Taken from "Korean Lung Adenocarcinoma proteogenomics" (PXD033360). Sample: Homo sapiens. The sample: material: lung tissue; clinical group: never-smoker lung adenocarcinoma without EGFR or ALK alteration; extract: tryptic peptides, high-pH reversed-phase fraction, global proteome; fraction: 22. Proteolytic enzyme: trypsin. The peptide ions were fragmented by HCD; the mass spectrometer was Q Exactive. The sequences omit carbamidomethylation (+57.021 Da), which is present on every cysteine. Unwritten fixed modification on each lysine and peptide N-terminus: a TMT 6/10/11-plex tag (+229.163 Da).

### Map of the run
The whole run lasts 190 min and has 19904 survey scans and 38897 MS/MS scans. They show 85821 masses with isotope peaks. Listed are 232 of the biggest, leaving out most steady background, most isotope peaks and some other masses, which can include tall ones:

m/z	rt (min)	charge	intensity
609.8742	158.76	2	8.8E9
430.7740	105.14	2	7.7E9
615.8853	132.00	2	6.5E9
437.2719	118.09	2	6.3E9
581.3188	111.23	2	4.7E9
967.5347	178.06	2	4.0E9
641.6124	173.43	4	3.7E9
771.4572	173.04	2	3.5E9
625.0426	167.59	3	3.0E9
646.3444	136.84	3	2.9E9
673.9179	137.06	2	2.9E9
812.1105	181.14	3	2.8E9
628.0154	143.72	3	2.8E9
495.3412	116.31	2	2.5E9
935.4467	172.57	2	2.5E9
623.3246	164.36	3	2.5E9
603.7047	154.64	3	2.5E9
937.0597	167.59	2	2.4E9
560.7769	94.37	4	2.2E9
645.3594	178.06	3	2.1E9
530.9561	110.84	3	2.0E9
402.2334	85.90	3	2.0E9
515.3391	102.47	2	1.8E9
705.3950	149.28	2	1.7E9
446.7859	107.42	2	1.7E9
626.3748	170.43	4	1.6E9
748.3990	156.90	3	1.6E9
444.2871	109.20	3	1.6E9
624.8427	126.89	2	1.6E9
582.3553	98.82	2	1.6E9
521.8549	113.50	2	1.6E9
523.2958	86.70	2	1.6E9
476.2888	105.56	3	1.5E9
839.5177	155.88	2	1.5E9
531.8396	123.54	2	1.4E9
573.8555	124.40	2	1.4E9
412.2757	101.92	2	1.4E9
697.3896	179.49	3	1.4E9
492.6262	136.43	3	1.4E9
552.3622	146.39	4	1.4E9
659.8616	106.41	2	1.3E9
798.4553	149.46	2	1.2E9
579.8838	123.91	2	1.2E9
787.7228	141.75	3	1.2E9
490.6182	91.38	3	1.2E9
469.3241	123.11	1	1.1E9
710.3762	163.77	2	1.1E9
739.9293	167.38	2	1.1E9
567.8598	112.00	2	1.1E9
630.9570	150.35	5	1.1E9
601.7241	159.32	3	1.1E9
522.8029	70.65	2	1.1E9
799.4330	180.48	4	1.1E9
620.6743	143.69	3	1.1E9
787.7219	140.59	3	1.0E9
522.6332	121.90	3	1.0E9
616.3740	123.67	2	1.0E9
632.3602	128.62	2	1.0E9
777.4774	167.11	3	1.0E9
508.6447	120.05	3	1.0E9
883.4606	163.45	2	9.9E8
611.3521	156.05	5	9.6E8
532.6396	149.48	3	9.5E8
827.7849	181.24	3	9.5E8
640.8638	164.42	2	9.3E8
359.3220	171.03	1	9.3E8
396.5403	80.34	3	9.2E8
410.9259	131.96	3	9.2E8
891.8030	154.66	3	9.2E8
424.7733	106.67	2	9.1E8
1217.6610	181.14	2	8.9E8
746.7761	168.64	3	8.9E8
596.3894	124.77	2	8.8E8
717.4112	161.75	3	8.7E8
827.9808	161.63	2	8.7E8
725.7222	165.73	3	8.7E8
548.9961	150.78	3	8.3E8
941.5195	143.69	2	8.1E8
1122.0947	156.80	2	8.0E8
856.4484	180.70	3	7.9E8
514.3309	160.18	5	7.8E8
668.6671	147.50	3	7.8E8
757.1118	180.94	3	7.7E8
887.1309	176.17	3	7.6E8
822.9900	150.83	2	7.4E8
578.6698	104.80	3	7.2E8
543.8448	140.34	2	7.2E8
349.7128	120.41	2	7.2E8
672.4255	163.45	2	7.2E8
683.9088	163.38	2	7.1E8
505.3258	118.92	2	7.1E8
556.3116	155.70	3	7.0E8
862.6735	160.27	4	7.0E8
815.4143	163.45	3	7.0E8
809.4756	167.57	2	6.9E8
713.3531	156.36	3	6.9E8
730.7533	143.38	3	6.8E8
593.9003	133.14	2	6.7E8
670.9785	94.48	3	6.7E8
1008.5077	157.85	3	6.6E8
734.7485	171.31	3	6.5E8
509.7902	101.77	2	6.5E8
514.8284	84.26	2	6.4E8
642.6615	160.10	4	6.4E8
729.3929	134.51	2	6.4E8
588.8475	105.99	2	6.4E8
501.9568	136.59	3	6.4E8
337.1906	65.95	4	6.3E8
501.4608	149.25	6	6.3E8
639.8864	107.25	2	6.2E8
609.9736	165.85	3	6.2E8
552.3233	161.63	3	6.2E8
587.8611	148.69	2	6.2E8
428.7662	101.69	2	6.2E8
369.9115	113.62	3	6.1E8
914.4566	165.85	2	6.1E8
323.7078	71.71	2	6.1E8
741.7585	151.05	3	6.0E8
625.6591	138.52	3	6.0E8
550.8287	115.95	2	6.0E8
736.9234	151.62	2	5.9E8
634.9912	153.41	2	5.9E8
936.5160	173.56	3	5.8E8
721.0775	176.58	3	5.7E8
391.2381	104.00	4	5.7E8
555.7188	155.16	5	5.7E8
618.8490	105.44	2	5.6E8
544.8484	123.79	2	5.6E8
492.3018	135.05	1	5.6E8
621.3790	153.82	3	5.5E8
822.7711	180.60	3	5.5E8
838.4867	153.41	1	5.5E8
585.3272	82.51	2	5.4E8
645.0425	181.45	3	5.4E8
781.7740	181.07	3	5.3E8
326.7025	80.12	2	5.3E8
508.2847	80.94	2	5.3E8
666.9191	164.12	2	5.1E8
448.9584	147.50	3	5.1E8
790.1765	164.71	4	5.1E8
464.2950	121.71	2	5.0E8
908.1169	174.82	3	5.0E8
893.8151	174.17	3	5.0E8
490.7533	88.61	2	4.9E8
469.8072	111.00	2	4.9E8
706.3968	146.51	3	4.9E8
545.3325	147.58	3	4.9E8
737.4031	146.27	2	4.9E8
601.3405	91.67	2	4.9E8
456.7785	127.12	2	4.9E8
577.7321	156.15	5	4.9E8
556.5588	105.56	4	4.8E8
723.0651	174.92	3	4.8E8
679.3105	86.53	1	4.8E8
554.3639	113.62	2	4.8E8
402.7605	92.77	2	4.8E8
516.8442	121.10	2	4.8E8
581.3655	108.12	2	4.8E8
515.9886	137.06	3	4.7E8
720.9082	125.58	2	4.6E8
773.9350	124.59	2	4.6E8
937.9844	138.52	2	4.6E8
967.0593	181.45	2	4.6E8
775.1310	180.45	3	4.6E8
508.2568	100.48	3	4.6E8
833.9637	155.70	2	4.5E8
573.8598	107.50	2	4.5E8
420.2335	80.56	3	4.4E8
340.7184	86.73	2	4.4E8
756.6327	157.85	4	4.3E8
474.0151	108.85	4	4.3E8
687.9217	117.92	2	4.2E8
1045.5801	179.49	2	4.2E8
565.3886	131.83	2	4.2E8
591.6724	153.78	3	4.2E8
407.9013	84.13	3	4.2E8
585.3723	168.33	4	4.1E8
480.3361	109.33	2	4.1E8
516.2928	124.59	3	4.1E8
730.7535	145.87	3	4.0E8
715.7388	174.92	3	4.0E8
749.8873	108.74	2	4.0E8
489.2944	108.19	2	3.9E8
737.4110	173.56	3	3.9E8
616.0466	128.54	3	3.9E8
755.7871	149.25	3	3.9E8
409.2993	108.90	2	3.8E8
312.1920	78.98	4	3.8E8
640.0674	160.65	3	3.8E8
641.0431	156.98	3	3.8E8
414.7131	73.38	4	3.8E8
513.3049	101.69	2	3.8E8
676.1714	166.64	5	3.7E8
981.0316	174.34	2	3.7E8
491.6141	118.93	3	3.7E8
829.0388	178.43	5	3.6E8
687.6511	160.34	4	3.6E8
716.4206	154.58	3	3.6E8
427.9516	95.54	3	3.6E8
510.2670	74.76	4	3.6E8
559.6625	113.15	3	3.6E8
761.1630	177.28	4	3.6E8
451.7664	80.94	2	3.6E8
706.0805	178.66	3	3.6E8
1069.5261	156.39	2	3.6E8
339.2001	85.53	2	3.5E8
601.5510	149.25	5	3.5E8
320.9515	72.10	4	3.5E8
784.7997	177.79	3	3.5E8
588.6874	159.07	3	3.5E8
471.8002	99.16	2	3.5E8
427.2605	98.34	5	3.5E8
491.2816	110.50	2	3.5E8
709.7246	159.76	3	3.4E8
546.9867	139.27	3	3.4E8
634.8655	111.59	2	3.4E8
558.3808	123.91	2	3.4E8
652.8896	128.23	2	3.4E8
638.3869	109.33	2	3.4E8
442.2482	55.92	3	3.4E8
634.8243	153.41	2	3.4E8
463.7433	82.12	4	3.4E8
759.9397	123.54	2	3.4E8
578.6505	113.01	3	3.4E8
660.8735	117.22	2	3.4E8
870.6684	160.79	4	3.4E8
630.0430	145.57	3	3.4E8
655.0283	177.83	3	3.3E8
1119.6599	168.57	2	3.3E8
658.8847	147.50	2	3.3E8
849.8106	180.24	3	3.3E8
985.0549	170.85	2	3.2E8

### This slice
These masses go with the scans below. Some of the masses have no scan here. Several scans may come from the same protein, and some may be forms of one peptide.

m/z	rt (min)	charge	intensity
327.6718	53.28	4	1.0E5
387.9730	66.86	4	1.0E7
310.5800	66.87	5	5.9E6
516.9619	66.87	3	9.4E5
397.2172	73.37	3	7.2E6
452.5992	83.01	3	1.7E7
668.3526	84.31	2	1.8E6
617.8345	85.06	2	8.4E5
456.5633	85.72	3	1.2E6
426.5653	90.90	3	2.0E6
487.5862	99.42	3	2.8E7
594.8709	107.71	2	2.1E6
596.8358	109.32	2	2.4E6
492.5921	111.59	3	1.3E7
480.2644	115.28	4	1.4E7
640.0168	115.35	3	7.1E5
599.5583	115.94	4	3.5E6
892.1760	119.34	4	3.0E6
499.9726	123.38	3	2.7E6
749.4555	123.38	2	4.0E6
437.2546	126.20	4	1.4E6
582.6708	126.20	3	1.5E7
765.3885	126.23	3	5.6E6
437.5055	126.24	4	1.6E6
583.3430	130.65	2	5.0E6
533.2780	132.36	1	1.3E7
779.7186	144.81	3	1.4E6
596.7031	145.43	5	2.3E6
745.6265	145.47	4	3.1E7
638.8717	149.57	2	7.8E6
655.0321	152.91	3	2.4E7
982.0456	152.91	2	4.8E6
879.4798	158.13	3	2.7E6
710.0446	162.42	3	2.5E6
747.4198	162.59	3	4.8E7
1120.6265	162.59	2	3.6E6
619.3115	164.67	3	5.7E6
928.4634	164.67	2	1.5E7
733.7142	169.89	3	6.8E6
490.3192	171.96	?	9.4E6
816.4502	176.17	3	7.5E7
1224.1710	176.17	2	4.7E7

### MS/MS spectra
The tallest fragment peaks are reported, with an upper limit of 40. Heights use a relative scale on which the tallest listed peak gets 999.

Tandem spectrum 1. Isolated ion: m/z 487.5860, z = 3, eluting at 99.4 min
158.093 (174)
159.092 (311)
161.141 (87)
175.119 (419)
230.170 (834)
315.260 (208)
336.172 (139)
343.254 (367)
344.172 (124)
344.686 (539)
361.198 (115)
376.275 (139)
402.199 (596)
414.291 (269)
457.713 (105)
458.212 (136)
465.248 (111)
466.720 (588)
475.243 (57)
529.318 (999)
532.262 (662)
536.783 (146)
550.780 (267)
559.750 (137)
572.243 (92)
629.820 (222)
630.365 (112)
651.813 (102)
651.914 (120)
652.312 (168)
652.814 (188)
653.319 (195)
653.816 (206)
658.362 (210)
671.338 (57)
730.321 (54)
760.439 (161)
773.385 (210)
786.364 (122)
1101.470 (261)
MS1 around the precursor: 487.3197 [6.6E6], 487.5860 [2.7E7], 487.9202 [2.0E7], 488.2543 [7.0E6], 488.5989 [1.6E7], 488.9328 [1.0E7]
Best hit: IADEDRGNWR [almost certain, 99%]
From: Eukaryotic translation initiation factor 3 subunit A (EIF3A, Q14152)
Matched peaks: 175.119 (y1+); 361.198 (y2+); 475.243 (y3+); 532.262 (y4+); 344.686 (y5++); 402.199 (y6++); 466.720 (y7++); 559.750 (y9++); 343.254 (b1+); 414.291 (b2+); 529.318 (b3+); 658.362 (b4+); 773.385 (b5+); 465.248 (b6++); 550.780 (b8++); 158.093 (y1-NH3+); 344.172 (y2-NH3+); 458.212 (y3-NH3+); 671.338 (y5-NH3+); 336.172 (y5-NH3++); 786.364 (y6-NH3+); 457.713 (y7-H2O++); 1101.470 (y9-NH3+); 315.260 (a1+); 630.365 (a4+); 159.092 (imm. W); 230.170 (whole tag)

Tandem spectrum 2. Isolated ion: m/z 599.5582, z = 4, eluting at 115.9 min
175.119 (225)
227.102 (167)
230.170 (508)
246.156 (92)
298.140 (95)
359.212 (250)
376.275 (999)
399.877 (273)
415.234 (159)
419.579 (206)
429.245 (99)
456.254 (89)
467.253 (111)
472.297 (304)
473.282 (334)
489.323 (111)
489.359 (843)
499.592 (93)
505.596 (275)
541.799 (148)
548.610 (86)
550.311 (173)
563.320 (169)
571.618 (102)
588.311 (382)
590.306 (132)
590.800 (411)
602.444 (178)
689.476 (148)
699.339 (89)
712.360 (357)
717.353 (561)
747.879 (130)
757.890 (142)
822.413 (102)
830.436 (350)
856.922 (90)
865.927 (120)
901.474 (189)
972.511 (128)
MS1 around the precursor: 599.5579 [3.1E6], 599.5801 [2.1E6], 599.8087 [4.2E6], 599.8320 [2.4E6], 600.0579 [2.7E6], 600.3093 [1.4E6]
Best hit: RREEGAPGDPEAALEDNLAR [almost certain, 99%]
From: Mannosyl-oligosaccharide 1,2-alpha-mannosidase IA (MAN1A1, P33908)
Matched peaks: 175.119 (y1+); 246.156 (y2+); 473.282 (y4+); 588.311 (y5+); 717.353 (y6+); 830.436 (y7+); 901.474 (y8+); 972.511 (y9+); 429.245 (b5++); 541.799 (b8++); 399.877 (b9+++); 712.360 (b11++); 747.879 (b12++); 456.254 (y4-NH3+); 699.339 (y6-H2O+); 590.306 (b9-H2O++); 590.800 (b9-NH3++); 227.102 (internal PE); 298.140 (internal PEA); 230.170 (whole tag)

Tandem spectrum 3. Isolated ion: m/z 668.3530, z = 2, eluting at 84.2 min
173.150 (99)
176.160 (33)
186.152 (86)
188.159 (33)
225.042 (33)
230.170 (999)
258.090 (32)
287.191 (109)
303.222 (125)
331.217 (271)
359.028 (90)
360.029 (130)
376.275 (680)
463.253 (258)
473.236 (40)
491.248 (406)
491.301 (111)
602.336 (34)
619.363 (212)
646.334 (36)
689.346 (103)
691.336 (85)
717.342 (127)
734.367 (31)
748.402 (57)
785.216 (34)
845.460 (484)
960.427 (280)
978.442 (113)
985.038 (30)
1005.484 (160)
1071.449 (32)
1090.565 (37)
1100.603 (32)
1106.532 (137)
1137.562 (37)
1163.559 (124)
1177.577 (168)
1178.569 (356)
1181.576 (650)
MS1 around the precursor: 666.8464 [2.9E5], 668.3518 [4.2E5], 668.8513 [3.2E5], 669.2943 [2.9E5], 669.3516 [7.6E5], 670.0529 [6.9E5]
Best hit: TCPEQDK [almost certain, 99%]
From: Myeloperoxidase (MPO, P05164)
Matched peaks: 376.275 (y1+); 491.301 (y2+); 619.363 (y3+); 748.402 (y4+); 845.460 (y5+); 1005.484 (y6+); 331.217 (b1+); 491.248 (b2+); 717.342 (b4+); 960.427 (b6+); 602.336 (y3-NH3+); 473.236 (b2-H2O+); 303.222 (a1+); 463.253 (a2+); 689.346 (a4+); 258.090 (internal CP); 230.170 (whole tag)

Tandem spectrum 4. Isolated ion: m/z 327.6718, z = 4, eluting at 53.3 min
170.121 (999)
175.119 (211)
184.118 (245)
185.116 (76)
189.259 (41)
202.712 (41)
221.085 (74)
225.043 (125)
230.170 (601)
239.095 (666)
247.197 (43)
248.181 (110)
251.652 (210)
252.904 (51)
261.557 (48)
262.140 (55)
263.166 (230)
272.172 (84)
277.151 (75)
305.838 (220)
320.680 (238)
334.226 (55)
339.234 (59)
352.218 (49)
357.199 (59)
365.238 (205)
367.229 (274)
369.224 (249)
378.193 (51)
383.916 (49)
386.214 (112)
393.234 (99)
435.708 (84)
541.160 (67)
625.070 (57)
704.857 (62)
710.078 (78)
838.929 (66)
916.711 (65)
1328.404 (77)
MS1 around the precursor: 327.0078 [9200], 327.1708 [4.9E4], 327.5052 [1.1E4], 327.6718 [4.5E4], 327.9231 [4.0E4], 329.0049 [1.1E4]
Best hit: HADDDRPPR [almost certain, 99%]
From: Eukaryotic translation initiation factor 3 subunit A (EIF3A, Q14152)
Matched peaks: 175.119 (y1+); 272.172 (y2+); 369.224 (y3+); 185.116 (y3++); 263.166 (y4++); 320.680 (y5++); 378.193 (y6++); 435.708 (y7++); 367.229 (b1+); 184.118 (b1++); 277.151 (b3++); 339.234 (a1+); 230.170 (whole tag)

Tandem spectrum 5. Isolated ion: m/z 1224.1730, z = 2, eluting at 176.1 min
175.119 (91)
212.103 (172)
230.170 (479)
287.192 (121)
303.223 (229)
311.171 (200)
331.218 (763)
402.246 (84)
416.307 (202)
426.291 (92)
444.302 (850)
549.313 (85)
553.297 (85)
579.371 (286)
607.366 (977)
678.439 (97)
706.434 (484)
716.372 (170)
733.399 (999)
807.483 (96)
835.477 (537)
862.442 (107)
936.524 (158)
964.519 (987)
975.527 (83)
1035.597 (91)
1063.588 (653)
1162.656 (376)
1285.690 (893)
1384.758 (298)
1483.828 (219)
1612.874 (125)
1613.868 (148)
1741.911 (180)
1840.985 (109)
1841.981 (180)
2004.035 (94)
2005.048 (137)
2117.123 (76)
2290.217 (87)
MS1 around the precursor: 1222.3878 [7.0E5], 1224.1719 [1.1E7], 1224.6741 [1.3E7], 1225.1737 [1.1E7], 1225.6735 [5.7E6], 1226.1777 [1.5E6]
Best hit: TLYVEEVVPNVIEPSFGLGR [almost certain, 99%]
From: Glycine--tRNA ligase (GARS1, P41250)
Matched peaks: 175.119 (y1+); 402.246 (y4+); 549.313 (y5+); 733.399 (y7+); 862.442 (y8+); 975.527 (y9+); 1285.690 (y12+); 1384.758 (y13+); 1483.828 (y14+); 1612.874 (y15+); 1741.911 (y16+); 1840.985 (y17+); 2004.035 (y18+); 2117.123 (y19+); 331.218 (b1+); 444.302 (b2+); 607.366 (b3+); 706.434 (b4+); 835.477 (b5+); 964.519 (b6+); 1063.588 (b7+); 1162.656 (b8+); 716.372 (y7-NH3+); 426.291 (b2-H2O+); 303.223 (a1+); 416.307 (a2+); 579.371 (a3+); 678.439 (a4+); 807.483 (a5+); 936.524 (a6+); 1035.597 (a7+); 212.103 (internal PN); 311.171 (internal VPN); 553.297 (internal PNVIE); 230.170 (whole tag); 1613.868 (y15+ isotope); 1841.981 (y17+ isotope); 2005.048 (y18+ isotope)

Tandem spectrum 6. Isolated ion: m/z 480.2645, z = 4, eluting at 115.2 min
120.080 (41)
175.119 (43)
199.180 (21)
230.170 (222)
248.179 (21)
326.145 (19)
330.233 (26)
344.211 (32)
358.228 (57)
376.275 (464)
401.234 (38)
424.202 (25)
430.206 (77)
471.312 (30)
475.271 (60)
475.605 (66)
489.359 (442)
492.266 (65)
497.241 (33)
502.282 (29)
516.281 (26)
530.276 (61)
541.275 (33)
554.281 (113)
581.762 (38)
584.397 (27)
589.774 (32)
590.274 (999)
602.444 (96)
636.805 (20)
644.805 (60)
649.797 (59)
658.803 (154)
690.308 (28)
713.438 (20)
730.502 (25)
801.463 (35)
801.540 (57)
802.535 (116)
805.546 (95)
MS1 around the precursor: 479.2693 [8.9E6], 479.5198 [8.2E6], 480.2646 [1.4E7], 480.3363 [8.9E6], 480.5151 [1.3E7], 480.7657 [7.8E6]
Best hit: NGECFRADHLLK [almost certain, 99%]
From: Glycine--tRNA ligase (GARS1, P41250)
Matched peaks: 376.275 (y1+); 489.359 (y2+); 602.444 (y3+); 344.211 (b1+); 401.234 (b2+); 530.276 (b3+); 690.308 (b4+); 497.241 (b6++); 590.274 (b8++); 658.803 (b9++); 581.762 (b8-NH3++); 649.797 (b9-H2O++); 502.282 (a3+); 120.080 (imm. F); 230.170 (whole tag)

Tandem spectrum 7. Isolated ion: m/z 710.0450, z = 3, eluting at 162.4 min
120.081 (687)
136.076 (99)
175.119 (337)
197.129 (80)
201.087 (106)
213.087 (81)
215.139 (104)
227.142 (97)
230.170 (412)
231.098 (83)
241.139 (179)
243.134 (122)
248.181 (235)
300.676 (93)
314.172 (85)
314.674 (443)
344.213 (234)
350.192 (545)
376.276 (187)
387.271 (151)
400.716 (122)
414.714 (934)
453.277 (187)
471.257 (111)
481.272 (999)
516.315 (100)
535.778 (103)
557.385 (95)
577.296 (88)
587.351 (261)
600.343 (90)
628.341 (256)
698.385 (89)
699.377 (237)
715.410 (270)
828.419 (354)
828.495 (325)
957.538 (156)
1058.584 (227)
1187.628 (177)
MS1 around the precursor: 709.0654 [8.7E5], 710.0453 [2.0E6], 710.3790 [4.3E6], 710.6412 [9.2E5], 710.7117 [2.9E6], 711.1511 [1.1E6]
Best hit: NHFAEIETELQAELVR [almost certain, 99%]
From: Chromosome-associated kinesin KIF4A (KIF4A, O95239)
Matched peaks: 175.119 (y1+); 387.271 (y3+); 516.315 (y4+); 587.351 (y5+); 715.410 (y6+); 828.495 (y7+); 957.538 (y8+); 1058.584 (y9+); 1187.628 (y10+); 344.213 (b1+); 481.272 (b2+); 241.139 (b2++); 628.341 (b3+); 314.674 (b3++); 699.377 (b4+); 350.192 (b4++); 828.419 (b5+); 414.714 (b5++); 471.257 (b6++); 535.778 (b7++); 698.385 (y6-NH3+); 577.296 (b8-H2O++); 453.277 (a2+); 600.343 (a3+); 201.087 (internal AE); 213.087 (internal ET-H2O); 215.139 (internal EI-CO); 231.098 (internal ET); 243.134 (internal EI); 314.172 (internal AEI); 120.081 (imm. F); 230.170 (whole tag)

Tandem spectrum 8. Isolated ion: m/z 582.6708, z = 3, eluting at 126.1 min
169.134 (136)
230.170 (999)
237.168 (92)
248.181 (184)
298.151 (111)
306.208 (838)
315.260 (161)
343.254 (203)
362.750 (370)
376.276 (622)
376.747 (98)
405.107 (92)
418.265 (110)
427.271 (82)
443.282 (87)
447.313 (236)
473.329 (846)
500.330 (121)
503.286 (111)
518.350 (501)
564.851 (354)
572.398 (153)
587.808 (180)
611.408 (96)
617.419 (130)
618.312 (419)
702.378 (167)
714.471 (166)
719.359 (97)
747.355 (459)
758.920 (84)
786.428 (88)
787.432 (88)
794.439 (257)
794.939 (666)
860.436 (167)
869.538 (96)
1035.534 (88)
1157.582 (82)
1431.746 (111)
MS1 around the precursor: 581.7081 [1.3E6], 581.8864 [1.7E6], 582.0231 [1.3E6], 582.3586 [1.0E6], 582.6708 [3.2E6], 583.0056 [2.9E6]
Best hit: ICDEITGRVPK [almost certain, 99%]
From: Glycerol-3-phosphate dehydrogenase 1-like protein (GPD1L, Q8N335)
Matched peaks: 376.276 (y1+); 473.329 (y2+); 237.168 (y2++); 572.398 (y3+); 500.330 (y7++); 564.851 (y8++); 702.378 (y10++); 343.254 (b1+); 503.286 (b2+); 618.312 (b3+); 747.355 (b4+); 860.436 (b5+); 587.808 (b8++); 869.538 (y6-NH3+); 1157.582 (b8-NH3+); 315.260 (a1+); 719.359 (a4+); 405.107 (internal CDE); 230.170 (whole tag)

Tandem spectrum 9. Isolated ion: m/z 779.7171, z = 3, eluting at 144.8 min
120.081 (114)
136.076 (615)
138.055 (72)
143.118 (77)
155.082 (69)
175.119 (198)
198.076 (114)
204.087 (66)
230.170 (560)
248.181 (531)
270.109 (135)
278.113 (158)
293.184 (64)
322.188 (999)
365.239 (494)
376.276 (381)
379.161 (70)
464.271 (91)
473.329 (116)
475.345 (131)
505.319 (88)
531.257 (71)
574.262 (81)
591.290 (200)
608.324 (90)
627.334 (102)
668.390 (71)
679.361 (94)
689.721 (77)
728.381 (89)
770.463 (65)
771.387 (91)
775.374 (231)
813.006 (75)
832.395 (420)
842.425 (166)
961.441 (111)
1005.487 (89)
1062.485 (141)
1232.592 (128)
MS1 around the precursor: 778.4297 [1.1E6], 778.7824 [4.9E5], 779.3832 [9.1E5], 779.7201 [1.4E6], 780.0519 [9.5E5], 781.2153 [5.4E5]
Best hit: not identified

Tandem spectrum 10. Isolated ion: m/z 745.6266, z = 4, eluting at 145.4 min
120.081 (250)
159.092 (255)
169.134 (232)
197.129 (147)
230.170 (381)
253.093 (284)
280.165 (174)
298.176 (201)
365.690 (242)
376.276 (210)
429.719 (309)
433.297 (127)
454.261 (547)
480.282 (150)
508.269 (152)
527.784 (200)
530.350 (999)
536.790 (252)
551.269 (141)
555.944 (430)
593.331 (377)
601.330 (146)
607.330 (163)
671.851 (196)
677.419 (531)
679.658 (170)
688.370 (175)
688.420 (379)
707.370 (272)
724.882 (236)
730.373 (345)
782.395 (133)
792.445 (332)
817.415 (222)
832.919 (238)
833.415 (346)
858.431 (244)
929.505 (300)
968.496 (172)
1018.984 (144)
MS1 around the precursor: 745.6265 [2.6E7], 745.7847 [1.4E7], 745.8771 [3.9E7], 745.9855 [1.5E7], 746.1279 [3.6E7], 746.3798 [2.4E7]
Best hit: SHFEQWGTLTDCVVMRDPNTK [almost certain, 99%]
From: Heterogeneous nuclear ribonucleoprotein A1 (HNRNPA1, P09651) (or a close relative)
Matched peaks: 376.276 (y1+); 688.420 (y4+); 480.282 (y6++); 724.882 (y10++); 782.395 (y11++); 832.919 (y12++); 968.496 (y15++); 454.261 (b2+); 601.330 (b3+); 730.373 (b4+); 365.690 (b4++); 858.431 (b5+); 429.719 (b5++); 551.269 (b7++); 536.790 (y7-H2O++); 120.081 (imm. F); 159.092 (imm. W); 230.170 (whole tag); 833.415 (y12++ isotope)

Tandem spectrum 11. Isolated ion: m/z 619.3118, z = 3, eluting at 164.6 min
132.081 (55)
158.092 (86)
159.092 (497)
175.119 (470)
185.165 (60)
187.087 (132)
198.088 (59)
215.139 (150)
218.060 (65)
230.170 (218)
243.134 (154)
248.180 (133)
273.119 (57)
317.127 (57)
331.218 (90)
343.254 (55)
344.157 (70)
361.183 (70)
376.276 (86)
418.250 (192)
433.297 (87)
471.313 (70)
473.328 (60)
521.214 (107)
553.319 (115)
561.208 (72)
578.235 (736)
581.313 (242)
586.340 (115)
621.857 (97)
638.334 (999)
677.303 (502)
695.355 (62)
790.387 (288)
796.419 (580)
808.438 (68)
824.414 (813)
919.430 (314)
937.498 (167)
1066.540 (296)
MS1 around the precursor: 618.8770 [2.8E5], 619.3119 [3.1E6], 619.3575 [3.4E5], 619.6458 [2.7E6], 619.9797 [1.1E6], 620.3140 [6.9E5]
Best hit: TSYGWIEIVGCADR [almost certain, 99%]
From: Glycine--tRNA ligase (GARS1, P41250)
Matched peaks: 175.119 (y1+); 361.183 (y3+); 521.214 (y4+); 578.235 (y5+); 677.303 (y6+); 790.387 (y7+); 919.430 (y8+); 331.218 (b1+); 418.250 (b2+); 581.313 (b3+); 638.334 (b4+); 824.414 (b5+); 937.498 (b6+); 1066.540 (b7+); 158.092 (y1-NH3+); 273.119 (y2-NH3+); 344.157 (y3-NH3+); 561.208 (y5-NH3+); 553.319 (a3+); 796.419 (a5+); 215.139 (internal IE-CO); 218.060 (internal GC); 243.134 (internal IE); 317.127 (internal VGC); 159.092 (imm. W); 230.170 (whole tag)

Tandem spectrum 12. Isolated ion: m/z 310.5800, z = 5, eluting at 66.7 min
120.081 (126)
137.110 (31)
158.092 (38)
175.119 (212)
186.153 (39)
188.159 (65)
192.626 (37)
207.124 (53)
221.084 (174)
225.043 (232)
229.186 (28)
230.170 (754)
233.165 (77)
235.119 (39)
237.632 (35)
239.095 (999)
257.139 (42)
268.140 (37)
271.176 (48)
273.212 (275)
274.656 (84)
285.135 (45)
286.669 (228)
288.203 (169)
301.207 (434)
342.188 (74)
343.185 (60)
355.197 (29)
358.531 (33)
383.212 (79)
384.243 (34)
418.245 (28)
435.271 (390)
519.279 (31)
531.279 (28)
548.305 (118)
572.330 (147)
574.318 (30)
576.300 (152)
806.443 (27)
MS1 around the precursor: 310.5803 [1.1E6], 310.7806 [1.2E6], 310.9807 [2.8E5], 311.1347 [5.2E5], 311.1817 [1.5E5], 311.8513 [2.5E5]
Best hit: ATGQRPHHFLR [almost certain, 99%]
From: Tryptophan--tRNA ligase, cytoplasmic (WARS1, P23381)
Matched peaks: 175.119 (y1+); 288.203 (y2+); 435.271 (y3+); 572.330 (y4+); 286.669 (y4++); 355.197 (y5++); 806.443 (y6+); 574.318 (y9++); 383.212 (y9+++); 301.207 (b1+); 158.092 (y1-NH3+); 271.176 (y2-NH3+); 418.245 (y3-NH3+); 384.243 (b2-H2O+); 273.212 (a1+); 207.124 (internal PH-CO); 235.119 (internal PH); 257.139 (internal HF-CO); 285.135 (internal HF); 342.188 (internal GQR); 519.279 (internal QRPH); 120.081 (imm. F); 230.170 (whole tag)

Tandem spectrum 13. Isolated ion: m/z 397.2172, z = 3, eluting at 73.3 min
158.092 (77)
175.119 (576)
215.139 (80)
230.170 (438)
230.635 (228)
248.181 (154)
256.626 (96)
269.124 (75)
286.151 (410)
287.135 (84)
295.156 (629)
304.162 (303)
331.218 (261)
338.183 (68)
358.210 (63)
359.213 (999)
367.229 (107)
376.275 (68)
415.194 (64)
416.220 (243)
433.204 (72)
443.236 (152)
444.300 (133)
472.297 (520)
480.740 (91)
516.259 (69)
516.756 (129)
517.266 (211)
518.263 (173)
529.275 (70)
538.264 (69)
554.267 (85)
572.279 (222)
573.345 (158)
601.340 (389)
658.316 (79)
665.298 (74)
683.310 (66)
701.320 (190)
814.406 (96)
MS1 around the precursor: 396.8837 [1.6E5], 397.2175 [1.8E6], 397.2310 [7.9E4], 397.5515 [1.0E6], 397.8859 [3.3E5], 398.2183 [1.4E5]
Best hit: EIEERER [more likely than not, 80%]; or ELEERER [less likely, 15%]
From: Eukaryotic translation initiation factor 3 subunit A (EIF3A, Q14152) (or a close relative)
Matched peaks, assuming the first: 175.119 (y1+); 304.162 (y2+); 230.635 (y3++); 295.156 (y4++); 416.220 (y6++); 359.213 (b1+); 472.297 (b2+); 601.340 (b3+); 158.092 (y1-NH3+); 286.151 (y2-H2O+); 287.135 (y2-NH3+); 443.236 (y3-NH3+); 572.279 (y4-NH3+); 701.320 (y5-NH3+); 814.406 (y6-NH3+); 331.218 (a1+); 444.300 (a2+); 573.345 (a3+); 415.194 (internal EER); 230.170 (whole tag)

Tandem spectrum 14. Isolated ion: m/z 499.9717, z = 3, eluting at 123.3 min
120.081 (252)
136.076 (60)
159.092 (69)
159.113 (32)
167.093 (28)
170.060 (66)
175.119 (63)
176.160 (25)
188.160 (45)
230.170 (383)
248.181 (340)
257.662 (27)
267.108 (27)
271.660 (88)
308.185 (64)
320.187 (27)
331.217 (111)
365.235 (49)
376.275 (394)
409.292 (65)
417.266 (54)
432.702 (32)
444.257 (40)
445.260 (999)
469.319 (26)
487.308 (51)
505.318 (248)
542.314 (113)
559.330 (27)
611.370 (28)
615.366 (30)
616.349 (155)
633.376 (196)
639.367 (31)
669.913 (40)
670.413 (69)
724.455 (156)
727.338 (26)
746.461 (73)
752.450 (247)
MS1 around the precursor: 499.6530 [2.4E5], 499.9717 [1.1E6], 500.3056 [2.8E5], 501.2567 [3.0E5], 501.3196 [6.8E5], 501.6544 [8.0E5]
Best hit: TNPPLIQEK [almost certain, 99%]
From: Eukaryotic translation initiation factor 4 gamma 2 (EIF4G2, P78344)
Matched peaks: 376.275 (y1+); 505.318 (y2+); 633.376 (y3+); 746.461 (y4+); 331.217 (b1+); 445.260 (b2+); 542.314 (b3+); 639.367 (b4+); 752.450 (b5+); 487.308 (y2-H2O+); 615.366 (y3-H2O+); 616.349 (y3-NH3+); 308.185 (y3-H2O++); 417.266 (a2+); 611.370 (a4+); 724.455 (a5+); 230.170 (whole tag)

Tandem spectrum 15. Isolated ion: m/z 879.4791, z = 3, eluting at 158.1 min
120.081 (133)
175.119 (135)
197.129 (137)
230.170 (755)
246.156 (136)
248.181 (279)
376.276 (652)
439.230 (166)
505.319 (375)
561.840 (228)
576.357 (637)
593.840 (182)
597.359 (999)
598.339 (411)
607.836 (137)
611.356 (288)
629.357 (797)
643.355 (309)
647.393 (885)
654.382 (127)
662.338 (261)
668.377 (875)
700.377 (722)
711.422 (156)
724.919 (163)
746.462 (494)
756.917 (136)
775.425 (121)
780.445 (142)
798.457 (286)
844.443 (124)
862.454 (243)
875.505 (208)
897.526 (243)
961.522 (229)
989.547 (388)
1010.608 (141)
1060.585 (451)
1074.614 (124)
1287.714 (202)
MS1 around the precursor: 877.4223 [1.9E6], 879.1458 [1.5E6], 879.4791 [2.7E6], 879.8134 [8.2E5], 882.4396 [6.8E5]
Best hit: M[+15.9949]GIDISVLM[+15.9949]GANIANEVAAEK [highly likely, 90%]
From: Glycerol-3-phosphate dehydrogenase 1-like protein (GPD1L, Q8N335)
Matched peaks: 376.276 (y1+); 505.319 (y2+); 576.357 (y3+); 647.393 (y4+); 746.462 (y5+); 875.505 (y6+); 989.547 (y7+); 1060.585 (y8+); 1287.714 (y10+); 662.338 (b4+); 775.425 (b5+); 862.454 (b6+); 961.522 (b7+); 1074.614 (b8+); 598.339 (b4-CH4SO+); 711.422 (b5-CH4SO+); 798.457 (b6-CH4SO+); 844.443 (b6-H2O+); 897.526 (b7-CH4SO+); 1010.608 (b8-CH4SO+); 230.170 (whole tag)

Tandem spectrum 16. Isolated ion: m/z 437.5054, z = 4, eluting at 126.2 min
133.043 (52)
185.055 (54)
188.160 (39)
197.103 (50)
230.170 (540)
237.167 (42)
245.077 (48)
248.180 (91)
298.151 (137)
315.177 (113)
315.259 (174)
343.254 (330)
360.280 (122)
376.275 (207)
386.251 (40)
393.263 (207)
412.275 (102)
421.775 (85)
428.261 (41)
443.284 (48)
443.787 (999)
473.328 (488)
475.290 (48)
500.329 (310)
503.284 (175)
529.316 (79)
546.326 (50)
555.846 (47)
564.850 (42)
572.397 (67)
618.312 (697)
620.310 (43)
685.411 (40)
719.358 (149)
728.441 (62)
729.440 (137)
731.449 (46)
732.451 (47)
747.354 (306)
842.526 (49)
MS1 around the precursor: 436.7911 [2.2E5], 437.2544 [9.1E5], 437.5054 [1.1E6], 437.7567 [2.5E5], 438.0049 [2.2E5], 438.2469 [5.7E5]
Best hit: ICDEITGRVPK as its M+1 isotope [almost certain, 99%]
From: Glycerol-3-phosphate dehydrogenase 1-like protein (GPD1L, Q8N335)
Matched peaks: 376.275 (y1+); 473.328 (y2+); 237.167 (y2++); 572.397 (y3+); 393.263 (y5++); 443.787 (y6++); 500.329 (y7++); 564.850 (y8++); 343.254 (b1+); 503.284 (b2+); 618.312 (b3+); 747.354 (b4+); 555.846 (y8-H2O++); 315.259 (a1+); 475.290 (a2+); 719.358 (a4+); 245.077 (internal DE); 315.177 (internal TGR); 428.261 (internal ITGR); 133.043 (imm. C(cam)); 230.170 (whole tag)

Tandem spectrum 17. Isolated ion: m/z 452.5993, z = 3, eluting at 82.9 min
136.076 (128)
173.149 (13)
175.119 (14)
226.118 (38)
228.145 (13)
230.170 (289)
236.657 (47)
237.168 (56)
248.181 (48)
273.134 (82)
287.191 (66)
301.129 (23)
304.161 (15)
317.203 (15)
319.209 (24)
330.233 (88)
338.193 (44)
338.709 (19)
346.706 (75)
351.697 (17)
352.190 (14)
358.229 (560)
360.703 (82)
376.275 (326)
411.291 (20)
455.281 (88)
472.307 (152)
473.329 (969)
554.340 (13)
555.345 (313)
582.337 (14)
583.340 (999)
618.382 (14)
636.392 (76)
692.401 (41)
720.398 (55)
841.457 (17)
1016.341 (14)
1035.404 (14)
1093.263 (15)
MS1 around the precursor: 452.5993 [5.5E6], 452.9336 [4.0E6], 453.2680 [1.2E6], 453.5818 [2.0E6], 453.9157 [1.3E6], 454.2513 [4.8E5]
Best hit: GAPQHYPK [almost certain, 99%]
From: Eukaryotic translation initiation factor 4 gamma 2 (EIF4G2, P78344)
Matched peaks: 376.275 (y1+); 473.329 (y2+); 237.168 (y2++); 636.392 (y3+); 287.191 (b1+); 358.229 (b2+); 455.281 (b3+); 583.340 (b4+); 720.398 (b5+); 360.703 (b5++); 618.382 (y3-H2O+); 351.697 (b5-H2O++); 352.190 (b5-NH3++); 330.233 (a2+); 555.345 (a4+); 692.401 (a5+); 226.118 (internal PQ); 273.134 (internal HY-CO); 301.129 (internal HY); 136.076 (imm. Y); 230.170 (whole tag)

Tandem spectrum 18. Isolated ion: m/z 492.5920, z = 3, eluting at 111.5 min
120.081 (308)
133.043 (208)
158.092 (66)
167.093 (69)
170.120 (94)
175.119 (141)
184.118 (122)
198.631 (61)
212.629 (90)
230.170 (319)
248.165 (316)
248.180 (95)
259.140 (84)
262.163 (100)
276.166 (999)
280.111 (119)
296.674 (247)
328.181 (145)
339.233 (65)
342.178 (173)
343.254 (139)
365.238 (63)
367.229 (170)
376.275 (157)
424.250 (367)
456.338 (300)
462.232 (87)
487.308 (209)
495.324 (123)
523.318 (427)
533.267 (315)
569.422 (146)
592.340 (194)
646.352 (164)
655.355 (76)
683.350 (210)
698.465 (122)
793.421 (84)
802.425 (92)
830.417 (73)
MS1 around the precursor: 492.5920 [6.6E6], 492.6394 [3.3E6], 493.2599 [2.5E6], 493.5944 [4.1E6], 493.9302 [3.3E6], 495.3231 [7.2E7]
Best hit: HGVCFLAADTR [almost certain, 99%]
From: Ubiquitin-like modifier-activating enzyme 7 (UBA7, P41226)
Matched peaks: 175.119 (y1+); 276.166 (y2+); 462.232 (y4+); 533.267 (y5+); 646.352 (y6+); 793.421 (y7+); 367.229 (b1+); 184.118 (b1++); 424.250 (b2+); 212.629 (b2++); 523.318 (b3+); 262.163 (b3++); 683.350 (b4+); 342.178 (b4++); 830.417 (b5+); 158.092 (y1-NH3+); 259.140 (y2-NH3+); 339.233 (a1+); 495.324 (a3+); 655.355 (a4+); 802.425 (a5+); 120.081 (imm. F); 133.043 (imm. C(cam)); 230.170 (whole tag)

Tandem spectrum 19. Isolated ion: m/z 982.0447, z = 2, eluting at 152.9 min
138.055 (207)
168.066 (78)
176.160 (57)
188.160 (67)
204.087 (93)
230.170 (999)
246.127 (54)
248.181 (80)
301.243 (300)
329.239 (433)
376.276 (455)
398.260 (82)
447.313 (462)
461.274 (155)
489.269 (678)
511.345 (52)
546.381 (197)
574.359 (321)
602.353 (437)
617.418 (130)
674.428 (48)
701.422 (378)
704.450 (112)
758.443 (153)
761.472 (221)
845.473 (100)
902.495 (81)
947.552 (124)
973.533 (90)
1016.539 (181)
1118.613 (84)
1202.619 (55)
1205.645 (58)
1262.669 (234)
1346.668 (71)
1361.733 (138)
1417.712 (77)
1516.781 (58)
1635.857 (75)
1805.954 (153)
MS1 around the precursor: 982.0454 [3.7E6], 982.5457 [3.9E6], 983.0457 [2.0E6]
Best hit: VCIVGSGNWGSAVAK [almost certain, 99%]
From: Glycerol-3-phosphate dehydrogenase 1-like protein (GPD1L, Q8N335)
Matched peaks: 376.276 (y1+); 447.313 (y2+); 546.381 (y3+); 617.418 (y4+); 704.450 (y5+); 761.472 (y6+); 947.552 (y7+); 1118.613 (y9+); 1205.645 (y10+); 1262.669 (y11+); 1361.733 (y12+); 329.239 (b1+); 489.269 (b2+); 602.353 (b3+); 701.422 (b4+); 758.443 (b5+); 845.473 (b6+); 902.495 (b7+); 1016.539 (b8+); 1202.619 (b9+); 1346.668 (b11+); 1417.712 (b12+); 1516.781 (b13+); 301.243 (a1+); 461.274 (a2+); 574.359 (a3+); 973.533 (prec-NH3++); 230.170 (whole tag)

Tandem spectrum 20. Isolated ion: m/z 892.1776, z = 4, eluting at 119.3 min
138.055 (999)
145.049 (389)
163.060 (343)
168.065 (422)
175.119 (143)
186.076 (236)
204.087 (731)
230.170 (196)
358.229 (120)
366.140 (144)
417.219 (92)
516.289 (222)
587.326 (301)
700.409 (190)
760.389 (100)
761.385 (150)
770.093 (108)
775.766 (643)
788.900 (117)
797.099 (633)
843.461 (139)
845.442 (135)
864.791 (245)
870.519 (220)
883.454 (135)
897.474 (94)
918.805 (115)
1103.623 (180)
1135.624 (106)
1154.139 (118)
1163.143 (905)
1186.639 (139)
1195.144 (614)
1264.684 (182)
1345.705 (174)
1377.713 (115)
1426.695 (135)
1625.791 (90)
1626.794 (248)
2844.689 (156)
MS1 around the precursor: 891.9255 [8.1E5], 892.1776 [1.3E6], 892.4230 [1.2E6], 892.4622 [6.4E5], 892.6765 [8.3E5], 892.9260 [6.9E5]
Best hit: NLRN[+1378.4757]M[+15.9949]SNQLGLLAVNQR as its M+1 isotope [highly likely, 90%]
From: Myeloperoxidase (MPO, P05164)
Matched peaks: 175.119 (y1+); 417.219 (y3+); 516.289 (y4+); 587.326 (y5+); 700.409 (y6+); 870.519 (y8+); 138.055 (HexNAc fragment); 168.065 (HexNAc-2H2O); 186.076 (HexNAc-H2O); 204.087 (HexNAc); 366.140 (HexHexNAc); 797.099 (Y1+++); 864.791 (Y2+++); 918.805 (Y3+++); 1195.144 (Y1++); 1377.713 (Y3++); 230.170 (whole tag)

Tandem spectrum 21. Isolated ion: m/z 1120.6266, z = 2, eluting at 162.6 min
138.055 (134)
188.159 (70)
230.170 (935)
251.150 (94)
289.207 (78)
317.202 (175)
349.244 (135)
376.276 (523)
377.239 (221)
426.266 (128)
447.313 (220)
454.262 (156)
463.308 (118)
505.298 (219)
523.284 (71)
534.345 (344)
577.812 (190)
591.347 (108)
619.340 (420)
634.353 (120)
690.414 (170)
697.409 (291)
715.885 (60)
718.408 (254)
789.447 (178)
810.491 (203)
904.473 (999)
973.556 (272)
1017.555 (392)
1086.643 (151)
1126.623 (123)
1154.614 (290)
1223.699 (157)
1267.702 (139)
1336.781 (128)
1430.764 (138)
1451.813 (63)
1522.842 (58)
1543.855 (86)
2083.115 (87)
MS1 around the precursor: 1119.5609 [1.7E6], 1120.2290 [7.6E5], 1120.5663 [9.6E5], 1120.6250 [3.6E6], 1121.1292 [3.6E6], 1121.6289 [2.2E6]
Best hit: FQNVADLHLYLYSAK [almost certain, 99%]
From: Glycine--tRNA ligase (GARS1, P41250)
Matched peaks: 376.276 (y1+); 447.313 (y2+); 534.345 (y3+); 697.409 (y4+); 810.491 (y5+); 973.556 (y6+); 1086.643 (y7+); 1223.699 (y8+); 1336.781 (y9+); 1451.813 (y10+); 1522.842 (y11+); 377.239 (b1+); 505.298 (b2+); 619.340 (b3+); 718.408 (b4+); 789.447 (b5+); 904.473 (b6+); 1017.555 (b7+); 1154.614 (b8+); 577.812 (b8++); 1267.702 (b9+); 634.353 (b9++); 1430.764 (b10+); 715.885 (b10++); 1543.855 (b11+); 349.244 (a1+); 591.347 (a3+); 690.414 (a4+); 1126.623 (a8+); 251.150 (internal LH); 230.170 (whole tag)

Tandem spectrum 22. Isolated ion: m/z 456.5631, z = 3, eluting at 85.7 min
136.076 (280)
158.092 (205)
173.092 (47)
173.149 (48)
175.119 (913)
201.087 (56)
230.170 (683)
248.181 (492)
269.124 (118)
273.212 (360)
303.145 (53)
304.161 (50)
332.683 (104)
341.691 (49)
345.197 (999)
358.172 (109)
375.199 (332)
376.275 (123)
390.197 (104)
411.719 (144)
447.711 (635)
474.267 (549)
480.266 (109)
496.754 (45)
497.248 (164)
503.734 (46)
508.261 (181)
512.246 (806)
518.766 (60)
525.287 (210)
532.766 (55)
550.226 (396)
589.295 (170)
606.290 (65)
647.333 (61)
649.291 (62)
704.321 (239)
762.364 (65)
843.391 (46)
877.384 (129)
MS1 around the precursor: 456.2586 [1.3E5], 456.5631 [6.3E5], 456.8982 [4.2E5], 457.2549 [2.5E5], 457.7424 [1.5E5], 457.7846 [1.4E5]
Best hit: DYRDDVAER [almost certain, 99%]
From: Maestro heat-like repeat-containing protein family member 1 (MROH1, Q8NDA8)
Matched peaks: 175.119 (y1+); 304.161 (y2+); 375.199 (y3+); 474.267 (y4+); 589.295 (y5+); 704.321 (y6+); 512.246 (y8++); 345.197 (b1+); 508.261 (b2+); 332.683 (b3++); 390.197 (b4++); 447.711 (b5++); 497.248 (b6++); 532.766 (b7++); 158.092 (y1-NH3+); 358.172 (y3-NH3+); 843.391 (y7-NH3+); 503.734 (y8-NH3++); 647.333 (b3-NH3+); 762.364 (b4-NH3+); 877.384 (b5-NH3+); 480.266 (a2+); 173.092 (internal AE-CO); 201.087 (internal AE); 550.226 (internal YRDD); 136.076 (imm. Y); 230.170 (whole tag)

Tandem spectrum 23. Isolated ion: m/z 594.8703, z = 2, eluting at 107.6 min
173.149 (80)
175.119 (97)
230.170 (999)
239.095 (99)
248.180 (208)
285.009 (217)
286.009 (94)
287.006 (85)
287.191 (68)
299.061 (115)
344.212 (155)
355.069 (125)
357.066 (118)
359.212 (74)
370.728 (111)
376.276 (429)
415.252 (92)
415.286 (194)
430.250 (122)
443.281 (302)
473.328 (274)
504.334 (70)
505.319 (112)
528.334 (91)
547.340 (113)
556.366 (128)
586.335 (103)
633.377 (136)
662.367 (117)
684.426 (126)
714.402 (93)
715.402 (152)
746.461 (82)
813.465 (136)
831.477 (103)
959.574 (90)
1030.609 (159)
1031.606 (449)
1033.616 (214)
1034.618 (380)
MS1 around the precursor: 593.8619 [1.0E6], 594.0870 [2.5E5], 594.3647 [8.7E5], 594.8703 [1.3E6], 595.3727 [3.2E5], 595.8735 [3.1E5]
Best hit: GGVLQEK [almost certain, 99%]
From: Maestro heat-like repeat-containing protein family member 1 (MROH1, Q8NDA8)
Matched peaks: 376.276 (y1+); 505.319 (y2+); 633.377 (y3+); 746.461 (y4+); 287.191 (b1+); 344.212 (b2+); 443.281 (b3+); 556.366 (b4+); 684.426 (b5+); 813.465 (b6+); 415.286 (a3+); 230.170 (whole tag)

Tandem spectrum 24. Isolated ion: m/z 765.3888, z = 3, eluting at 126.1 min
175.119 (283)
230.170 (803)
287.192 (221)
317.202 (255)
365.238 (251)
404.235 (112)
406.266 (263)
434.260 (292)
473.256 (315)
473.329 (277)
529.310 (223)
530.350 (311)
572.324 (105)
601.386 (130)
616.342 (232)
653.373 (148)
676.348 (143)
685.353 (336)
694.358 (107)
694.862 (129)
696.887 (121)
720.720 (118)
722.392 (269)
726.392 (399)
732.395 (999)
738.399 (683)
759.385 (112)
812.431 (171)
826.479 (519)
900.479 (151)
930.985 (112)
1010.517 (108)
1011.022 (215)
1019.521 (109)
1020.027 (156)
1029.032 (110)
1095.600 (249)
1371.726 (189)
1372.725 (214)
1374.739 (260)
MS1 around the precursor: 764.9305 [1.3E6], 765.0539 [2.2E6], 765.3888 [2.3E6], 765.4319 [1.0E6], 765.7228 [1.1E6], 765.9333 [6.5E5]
Best hit: unidentified

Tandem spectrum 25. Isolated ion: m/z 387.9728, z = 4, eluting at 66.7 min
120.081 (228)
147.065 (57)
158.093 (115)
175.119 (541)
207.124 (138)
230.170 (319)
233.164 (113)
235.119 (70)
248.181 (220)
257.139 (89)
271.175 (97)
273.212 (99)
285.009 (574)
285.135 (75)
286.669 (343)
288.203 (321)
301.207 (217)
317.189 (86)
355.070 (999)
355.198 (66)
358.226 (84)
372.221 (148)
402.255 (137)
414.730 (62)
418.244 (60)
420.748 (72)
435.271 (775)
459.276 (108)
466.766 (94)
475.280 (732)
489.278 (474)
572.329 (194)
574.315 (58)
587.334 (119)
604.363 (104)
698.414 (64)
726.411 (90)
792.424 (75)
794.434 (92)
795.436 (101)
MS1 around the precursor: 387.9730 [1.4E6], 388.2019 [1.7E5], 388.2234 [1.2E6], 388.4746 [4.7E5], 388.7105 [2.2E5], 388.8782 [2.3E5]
Same neutral mass as scan 12, in a different charge state and at about the same time. Recurring here: scan 12's b1+, y1+, y2+, y3+, y4+, y4++, y5++ and y9++.
Best hit: ATGQRPHHFLR [almost certain, 99%]
From: Tryptophan--tRNA ligase, cytoplasmic (WARS1, P23381)
Matched peaks: 175.119 (y1+); 288.203 (y2+); 435.271 (y3+); 572.329 (y4+); 286.669 (y4++); 355.198 (y5++); 574.315 (y9++); 301.207 (b1+); 402.255 (b2+); 459.276 (b3+); 587.334 (b4+); 372.221 (b5++); 420.748 (b6++); 489.278 (b7++); 158.093 (y1-NH3+); 271.175 (y2-NH3+); 418.244 (y3-NH3+); 726.411 (b5-NH3+); 273.212 (a1+); 207.124 (internal PH-CO); 235.119 (internal PH); 257.139 (internal HF-CO); 285.135 (internal HF); 120.081 (imm. F); 230.170 (whole tag)

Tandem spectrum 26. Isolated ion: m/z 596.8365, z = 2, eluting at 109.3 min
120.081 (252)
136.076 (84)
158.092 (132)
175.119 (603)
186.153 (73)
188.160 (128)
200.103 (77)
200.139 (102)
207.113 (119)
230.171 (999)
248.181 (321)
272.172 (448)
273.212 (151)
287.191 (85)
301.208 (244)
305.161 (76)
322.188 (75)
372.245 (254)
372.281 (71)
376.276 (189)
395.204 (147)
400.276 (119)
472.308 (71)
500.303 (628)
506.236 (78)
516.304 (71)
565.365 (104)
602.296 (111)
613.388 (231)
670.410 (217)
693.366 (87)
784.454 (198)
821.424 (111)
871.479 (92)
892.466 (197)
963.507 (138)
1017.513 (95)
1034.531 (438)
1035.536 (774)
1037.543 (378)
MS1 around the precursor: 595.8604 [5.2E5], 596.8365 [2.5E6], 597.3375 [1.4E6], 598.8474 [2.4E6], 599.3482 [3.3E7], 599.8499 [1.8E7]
Best hit: AAQIGNSFR [almost certain, 99%]
From: Glycine--tRNA ligase (GARS1, P41250)
Matched peaks: 175.119 (y1+); 322.188 (y2+); 693.366 (y6+); 821.424 (y7+); 892.466 (y8+); 301.208 (b1+); 372.245 (b2+); 500.303 (b3+); 613.388 (b4+); 670.410 (b5+); 784.454 (b6+); 871.479 (b7+); 158.092 (y1-NH3+); 305.161 (y2-NH3+); 506.236 (y4-NH3+); 273.212 (a1+); 472.308 (a3+); 200.103 (internal AQ); 120.081 (imm. F); 230.171 (whole tag)

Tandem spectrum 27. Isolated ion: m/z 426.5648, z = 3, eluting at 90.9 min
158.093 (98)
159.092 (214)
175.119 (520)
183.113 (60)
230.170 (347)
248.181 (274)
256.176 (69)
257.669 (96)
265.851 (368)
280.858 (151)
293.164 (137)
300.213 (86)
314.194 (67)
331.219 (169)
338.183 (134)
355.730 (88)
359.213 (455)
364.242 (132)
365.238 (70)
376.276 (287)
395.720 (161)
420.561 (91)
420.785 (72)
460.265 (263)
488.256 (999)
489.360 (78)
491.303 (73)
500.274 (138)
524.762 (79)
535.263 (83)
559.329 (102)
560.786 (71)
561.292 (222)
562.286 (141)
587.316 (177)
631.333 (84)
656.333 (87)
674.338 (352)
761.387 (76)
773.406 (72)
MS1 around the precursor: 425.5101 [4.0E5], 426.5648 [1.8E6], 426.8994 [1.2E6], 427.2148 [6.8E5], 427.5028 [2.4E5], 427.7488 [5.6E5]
Best hit: EEVSSWRR [almost certain, 99%]
From: Eukaryotic translation initiation factor 3 subunit A (EIF3A, Q14152)
Matched peaks: 175.119 (y1+); 331.219 (y2+); 395.720 (y6++); 359.213 (b1+); 488.256 (b2+); 761.387 (b5+); 158.093 (y1-NH3+); 314.194 (y2-NH3+); 500.274 (y3-NH3+); 674.338 (y5-NH3+); 773.406 (y6-NH3+); 460.265 (a2+); 559.329 (a3+); 420.561 (prec-H2O+++); 159.092 (imm. W); 230.170 (whole tag)

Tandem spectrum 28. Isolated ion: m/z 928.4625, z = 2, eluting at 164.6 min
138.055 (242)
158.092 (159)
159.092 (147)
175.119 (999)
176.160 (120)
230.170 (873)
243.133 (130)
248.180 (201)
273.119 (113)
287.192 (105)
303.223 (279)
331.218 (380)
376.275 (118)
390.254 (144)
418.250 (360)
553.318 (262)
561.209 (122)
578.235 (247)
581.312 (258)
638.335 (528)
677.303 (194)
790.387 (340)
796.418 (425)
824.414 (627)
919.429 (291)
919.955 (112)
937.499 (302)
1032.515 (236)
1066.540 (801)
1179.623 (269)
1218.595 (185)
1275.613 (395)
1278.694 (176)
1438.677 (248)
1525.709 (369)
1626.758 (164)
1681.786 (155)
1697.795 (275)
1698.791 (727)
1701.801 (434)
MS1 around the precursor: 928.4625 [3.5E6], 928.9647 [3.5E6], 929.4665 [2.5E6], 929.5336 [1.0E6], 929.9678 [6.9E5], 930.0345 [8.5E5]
The same neutral mass as scan 11, at another charge and at about the same time. Recurring here: that scan's b5+, b6+, b7+, y1+, y5+, y6+, y7+ and y8+.
Best hit: TSYGWIEIVGCADR [almost certain, 99%]
From: Glycine--tRNA ligase (GARS1, P41250)
Matched peaks: 175.119 (y1+); 578.235 (y5+); 677.303 (y6+); 790.387 (y7+); 919.429 (y8+); 1032.515 (y9+); 1218.595 (y10+); 1275.613 (y11+); 1438.677 (y12+); 1525.709 (y13+); 331.218 (b1+); 418.250 (b2+); 581.312 (b3+); 638.335 (b4+); 824.414 (b5+); 937.499 (b6+); 1066.540 (b7+); 1179.623 (b8+); 1278.694 (b9+); 158.092 (y1-NH3+); 273.119 (y2-NH3+); 561.209 (y5-NH3+); 303.223 (a1+); 390.254 (a2+); 553.318 (a3+); 796.418 (a5+); 919.955 (prec-NH3++); 243.133 (internal IE); 159.092 (imm. W); 230.170 (whole tag)

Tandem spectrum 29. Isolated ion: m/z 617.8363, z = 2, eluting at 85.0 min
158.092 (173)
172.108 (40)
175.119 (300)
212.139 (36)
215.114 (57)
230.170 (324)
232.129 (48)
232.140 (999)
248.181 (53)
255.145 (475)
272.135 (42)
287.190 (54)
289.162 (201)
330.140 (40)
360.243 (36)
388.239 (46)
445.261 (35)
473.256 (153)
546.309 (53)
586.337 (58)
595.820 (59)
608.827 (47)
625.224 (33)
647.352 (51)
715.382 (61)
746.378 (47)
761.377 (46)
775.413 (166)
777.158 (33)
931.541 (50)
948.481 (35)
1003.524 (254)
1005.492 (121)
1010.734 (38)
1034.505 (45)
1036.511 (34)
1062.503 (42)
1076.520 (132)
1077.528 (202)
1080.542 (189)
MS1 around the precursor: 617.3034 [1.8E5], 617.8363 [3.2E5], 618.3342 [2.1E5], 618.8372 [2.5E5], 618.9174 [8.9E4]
Best hit: GTTGTQLN[+0.9840]GR [highly likely, 90%]
From: Protein LSM14 homolog B (LSM14B, Q9BX40)
Matched peaks: 175.119 (y1+); 232.140 (y2+); 746.378 (y7+); 948.481 (y9+); 287.190 (b1+); 388.239 (b2+); 546.309 (b4+); 647.352 (b5+); 775.413 (b6+); 1003.524 (b8+); 158.092 (y1-NH3+); 215.114 (y2-NH3+); 330.140 (y3-NH3+); 360.243 (a2+); 608.827 (prec-H2O++); 230.170 (whole tag)

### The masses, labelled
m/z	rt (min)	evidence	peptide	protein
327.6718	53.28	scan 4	HADDDRPPR	EIF3A
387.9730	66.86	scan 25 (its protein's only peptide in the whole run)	ATGQRPHHFLR	WARS1 (rests on one peptide)
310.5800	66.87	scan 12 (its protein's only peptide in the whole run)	ATGQRPHHFLR	WARS1 (rests on one peptide)
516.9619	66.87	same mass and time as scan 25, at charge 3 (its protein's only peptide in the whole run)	ATGQRPHHFLR	WARS1 (rests on one peptide)
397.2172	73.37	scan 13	EIEERER (I or L uncertain)	EIF3A (or a close relative)
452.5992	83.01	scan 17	GAPQHYPK	EIF4G2
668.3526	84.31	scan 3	TCPEQDK	MPO
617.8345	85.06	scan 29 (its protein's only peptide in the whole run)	GTTGTQLN[+0.9840]GR	LSM14B (rests on one peptide)
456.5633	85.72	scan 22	DYRDDVAER	MROH1
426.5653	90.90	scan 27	EEVSSWRR	EIF3A
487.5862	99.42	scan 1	IADEDRGNWR	EIF3A
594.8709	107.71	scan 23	GGVLQEK	MROH1
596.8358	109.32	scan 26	AAQIGNSFR	GARS1
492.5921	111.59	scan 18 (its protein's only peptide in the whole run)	HGVCFLAADTR	UBA7 (rests on one peptide)
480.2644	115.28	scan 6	NGECFRADHLLK	GARS1
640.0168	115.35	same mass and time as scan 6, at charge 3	NGECFRADHLLK	GARS1
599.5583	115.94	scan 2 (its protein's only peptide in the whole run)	RREEGAPGDPEAALEDNLAR	MAN1A1 (rests on one peptide)
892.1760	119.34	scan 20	NLRN[+1378.4757]M[+15.9949]SNQLGLLAVNQR as its M+1 isotope	MPO
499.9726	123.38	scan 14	TNPPLIQEK	EIF4G2
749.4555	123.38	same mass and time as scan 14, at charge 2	TNPPLIQEK	EIF4G2
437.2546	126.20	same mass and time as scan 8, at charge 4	ICDEITGRVPK	GPD1L
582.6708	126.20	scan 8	ICDEITGRVPK	GPD1L
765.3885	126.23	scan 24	no label	-
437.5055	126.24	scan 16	ICDEITGRVPK as its M+1 isotope	GPD1L
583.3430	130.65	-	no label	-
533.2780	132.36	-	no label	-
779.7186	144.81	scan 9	no label	-
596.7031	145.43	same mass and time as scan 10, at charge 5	SHFEQWGTLTDCVVMRDPNTK	HNRNPA1 (or a close relative)
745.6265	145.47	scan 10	SHFEQWGTLTDCVVMRDPNTK	HNRNPA1 (or a close relative)
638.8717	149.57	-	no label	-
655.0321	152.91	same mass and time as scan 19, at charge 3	VCIVGSGNWGSAVAK	GPD1L
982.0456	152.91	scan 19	VCIVGSGNWGSAVAK	GPD1L
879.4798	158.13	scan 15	M[+15.9949]GIDISVLM[+15.9949]GANIANEVAAEK	GPD1L
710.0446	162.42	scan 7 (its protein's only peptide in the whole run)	NHFAEIETELQAELVR	KIF4A (rests on one peptide)
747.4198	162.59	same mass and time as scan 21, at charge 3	FQNVADLHLYLYSAK	GARS1
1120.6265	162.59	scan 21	FQNVADLHLYLYSAK	GARS1
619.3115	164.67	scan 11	TSYGWIEIVGCADR	GARS1
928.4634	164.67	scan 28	TSYGWIEIVGCADR	GARS1
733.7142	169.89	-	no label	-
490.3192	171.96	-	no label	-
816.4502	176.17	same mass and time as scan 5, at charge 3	TLYVEEVVPNVIEPSFGLGR	GARS1
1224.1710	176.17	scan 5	TLYVEEVVPNVIEPSFGLGR	GARS1

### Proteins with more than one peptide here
- Scans 1, 4, 13 and 27: 4 peptides of Eukaryotic translation initiation factor 3 subunit A (EIF3A, Q14152). These scans cover residues 864-870, 1001-1019 and 1305-1312 of its 1382 residues. 1 of the peptides could also come from a close relative.
- Scans 3 and 20: 2 peptides of Myeloperoxidase (MPO, P05164). These scans cover residues 166-172 and 352-368 of its 745 residues.
- Scans 5, 6, 11, 21, 26 and 28: 5 peptides of Glycine--tRNA ligase (GARS1, P41250). These scans cover residues 208-219, 323-331, 365-379, 451-464 and 564-583 of its 739 residues.
- Scans 8, 15, 16 and 19: 3 peptides of Glycerol-3-phosphate dehydrogenase 1-like protein (GPD1L, Q8N335). These scans cover residues 8-22, 103-113 and 142-162 of its 351 residues.
- Scans 14 and 17: 2 peptides of Eukaryotic translation initiation factor 4 gamma 2 (EIF4G2, P78344). These scans cover residues 24-31 and 521-529 of its 907 residues.
- Scans 22 and 23: 2 peptides of Maestro heat-like repeat-containing protein family member 1 (MROH1, Q8NDA8). These scans cover residues 1007-1015 and 1085-1091 of its 1641 residues.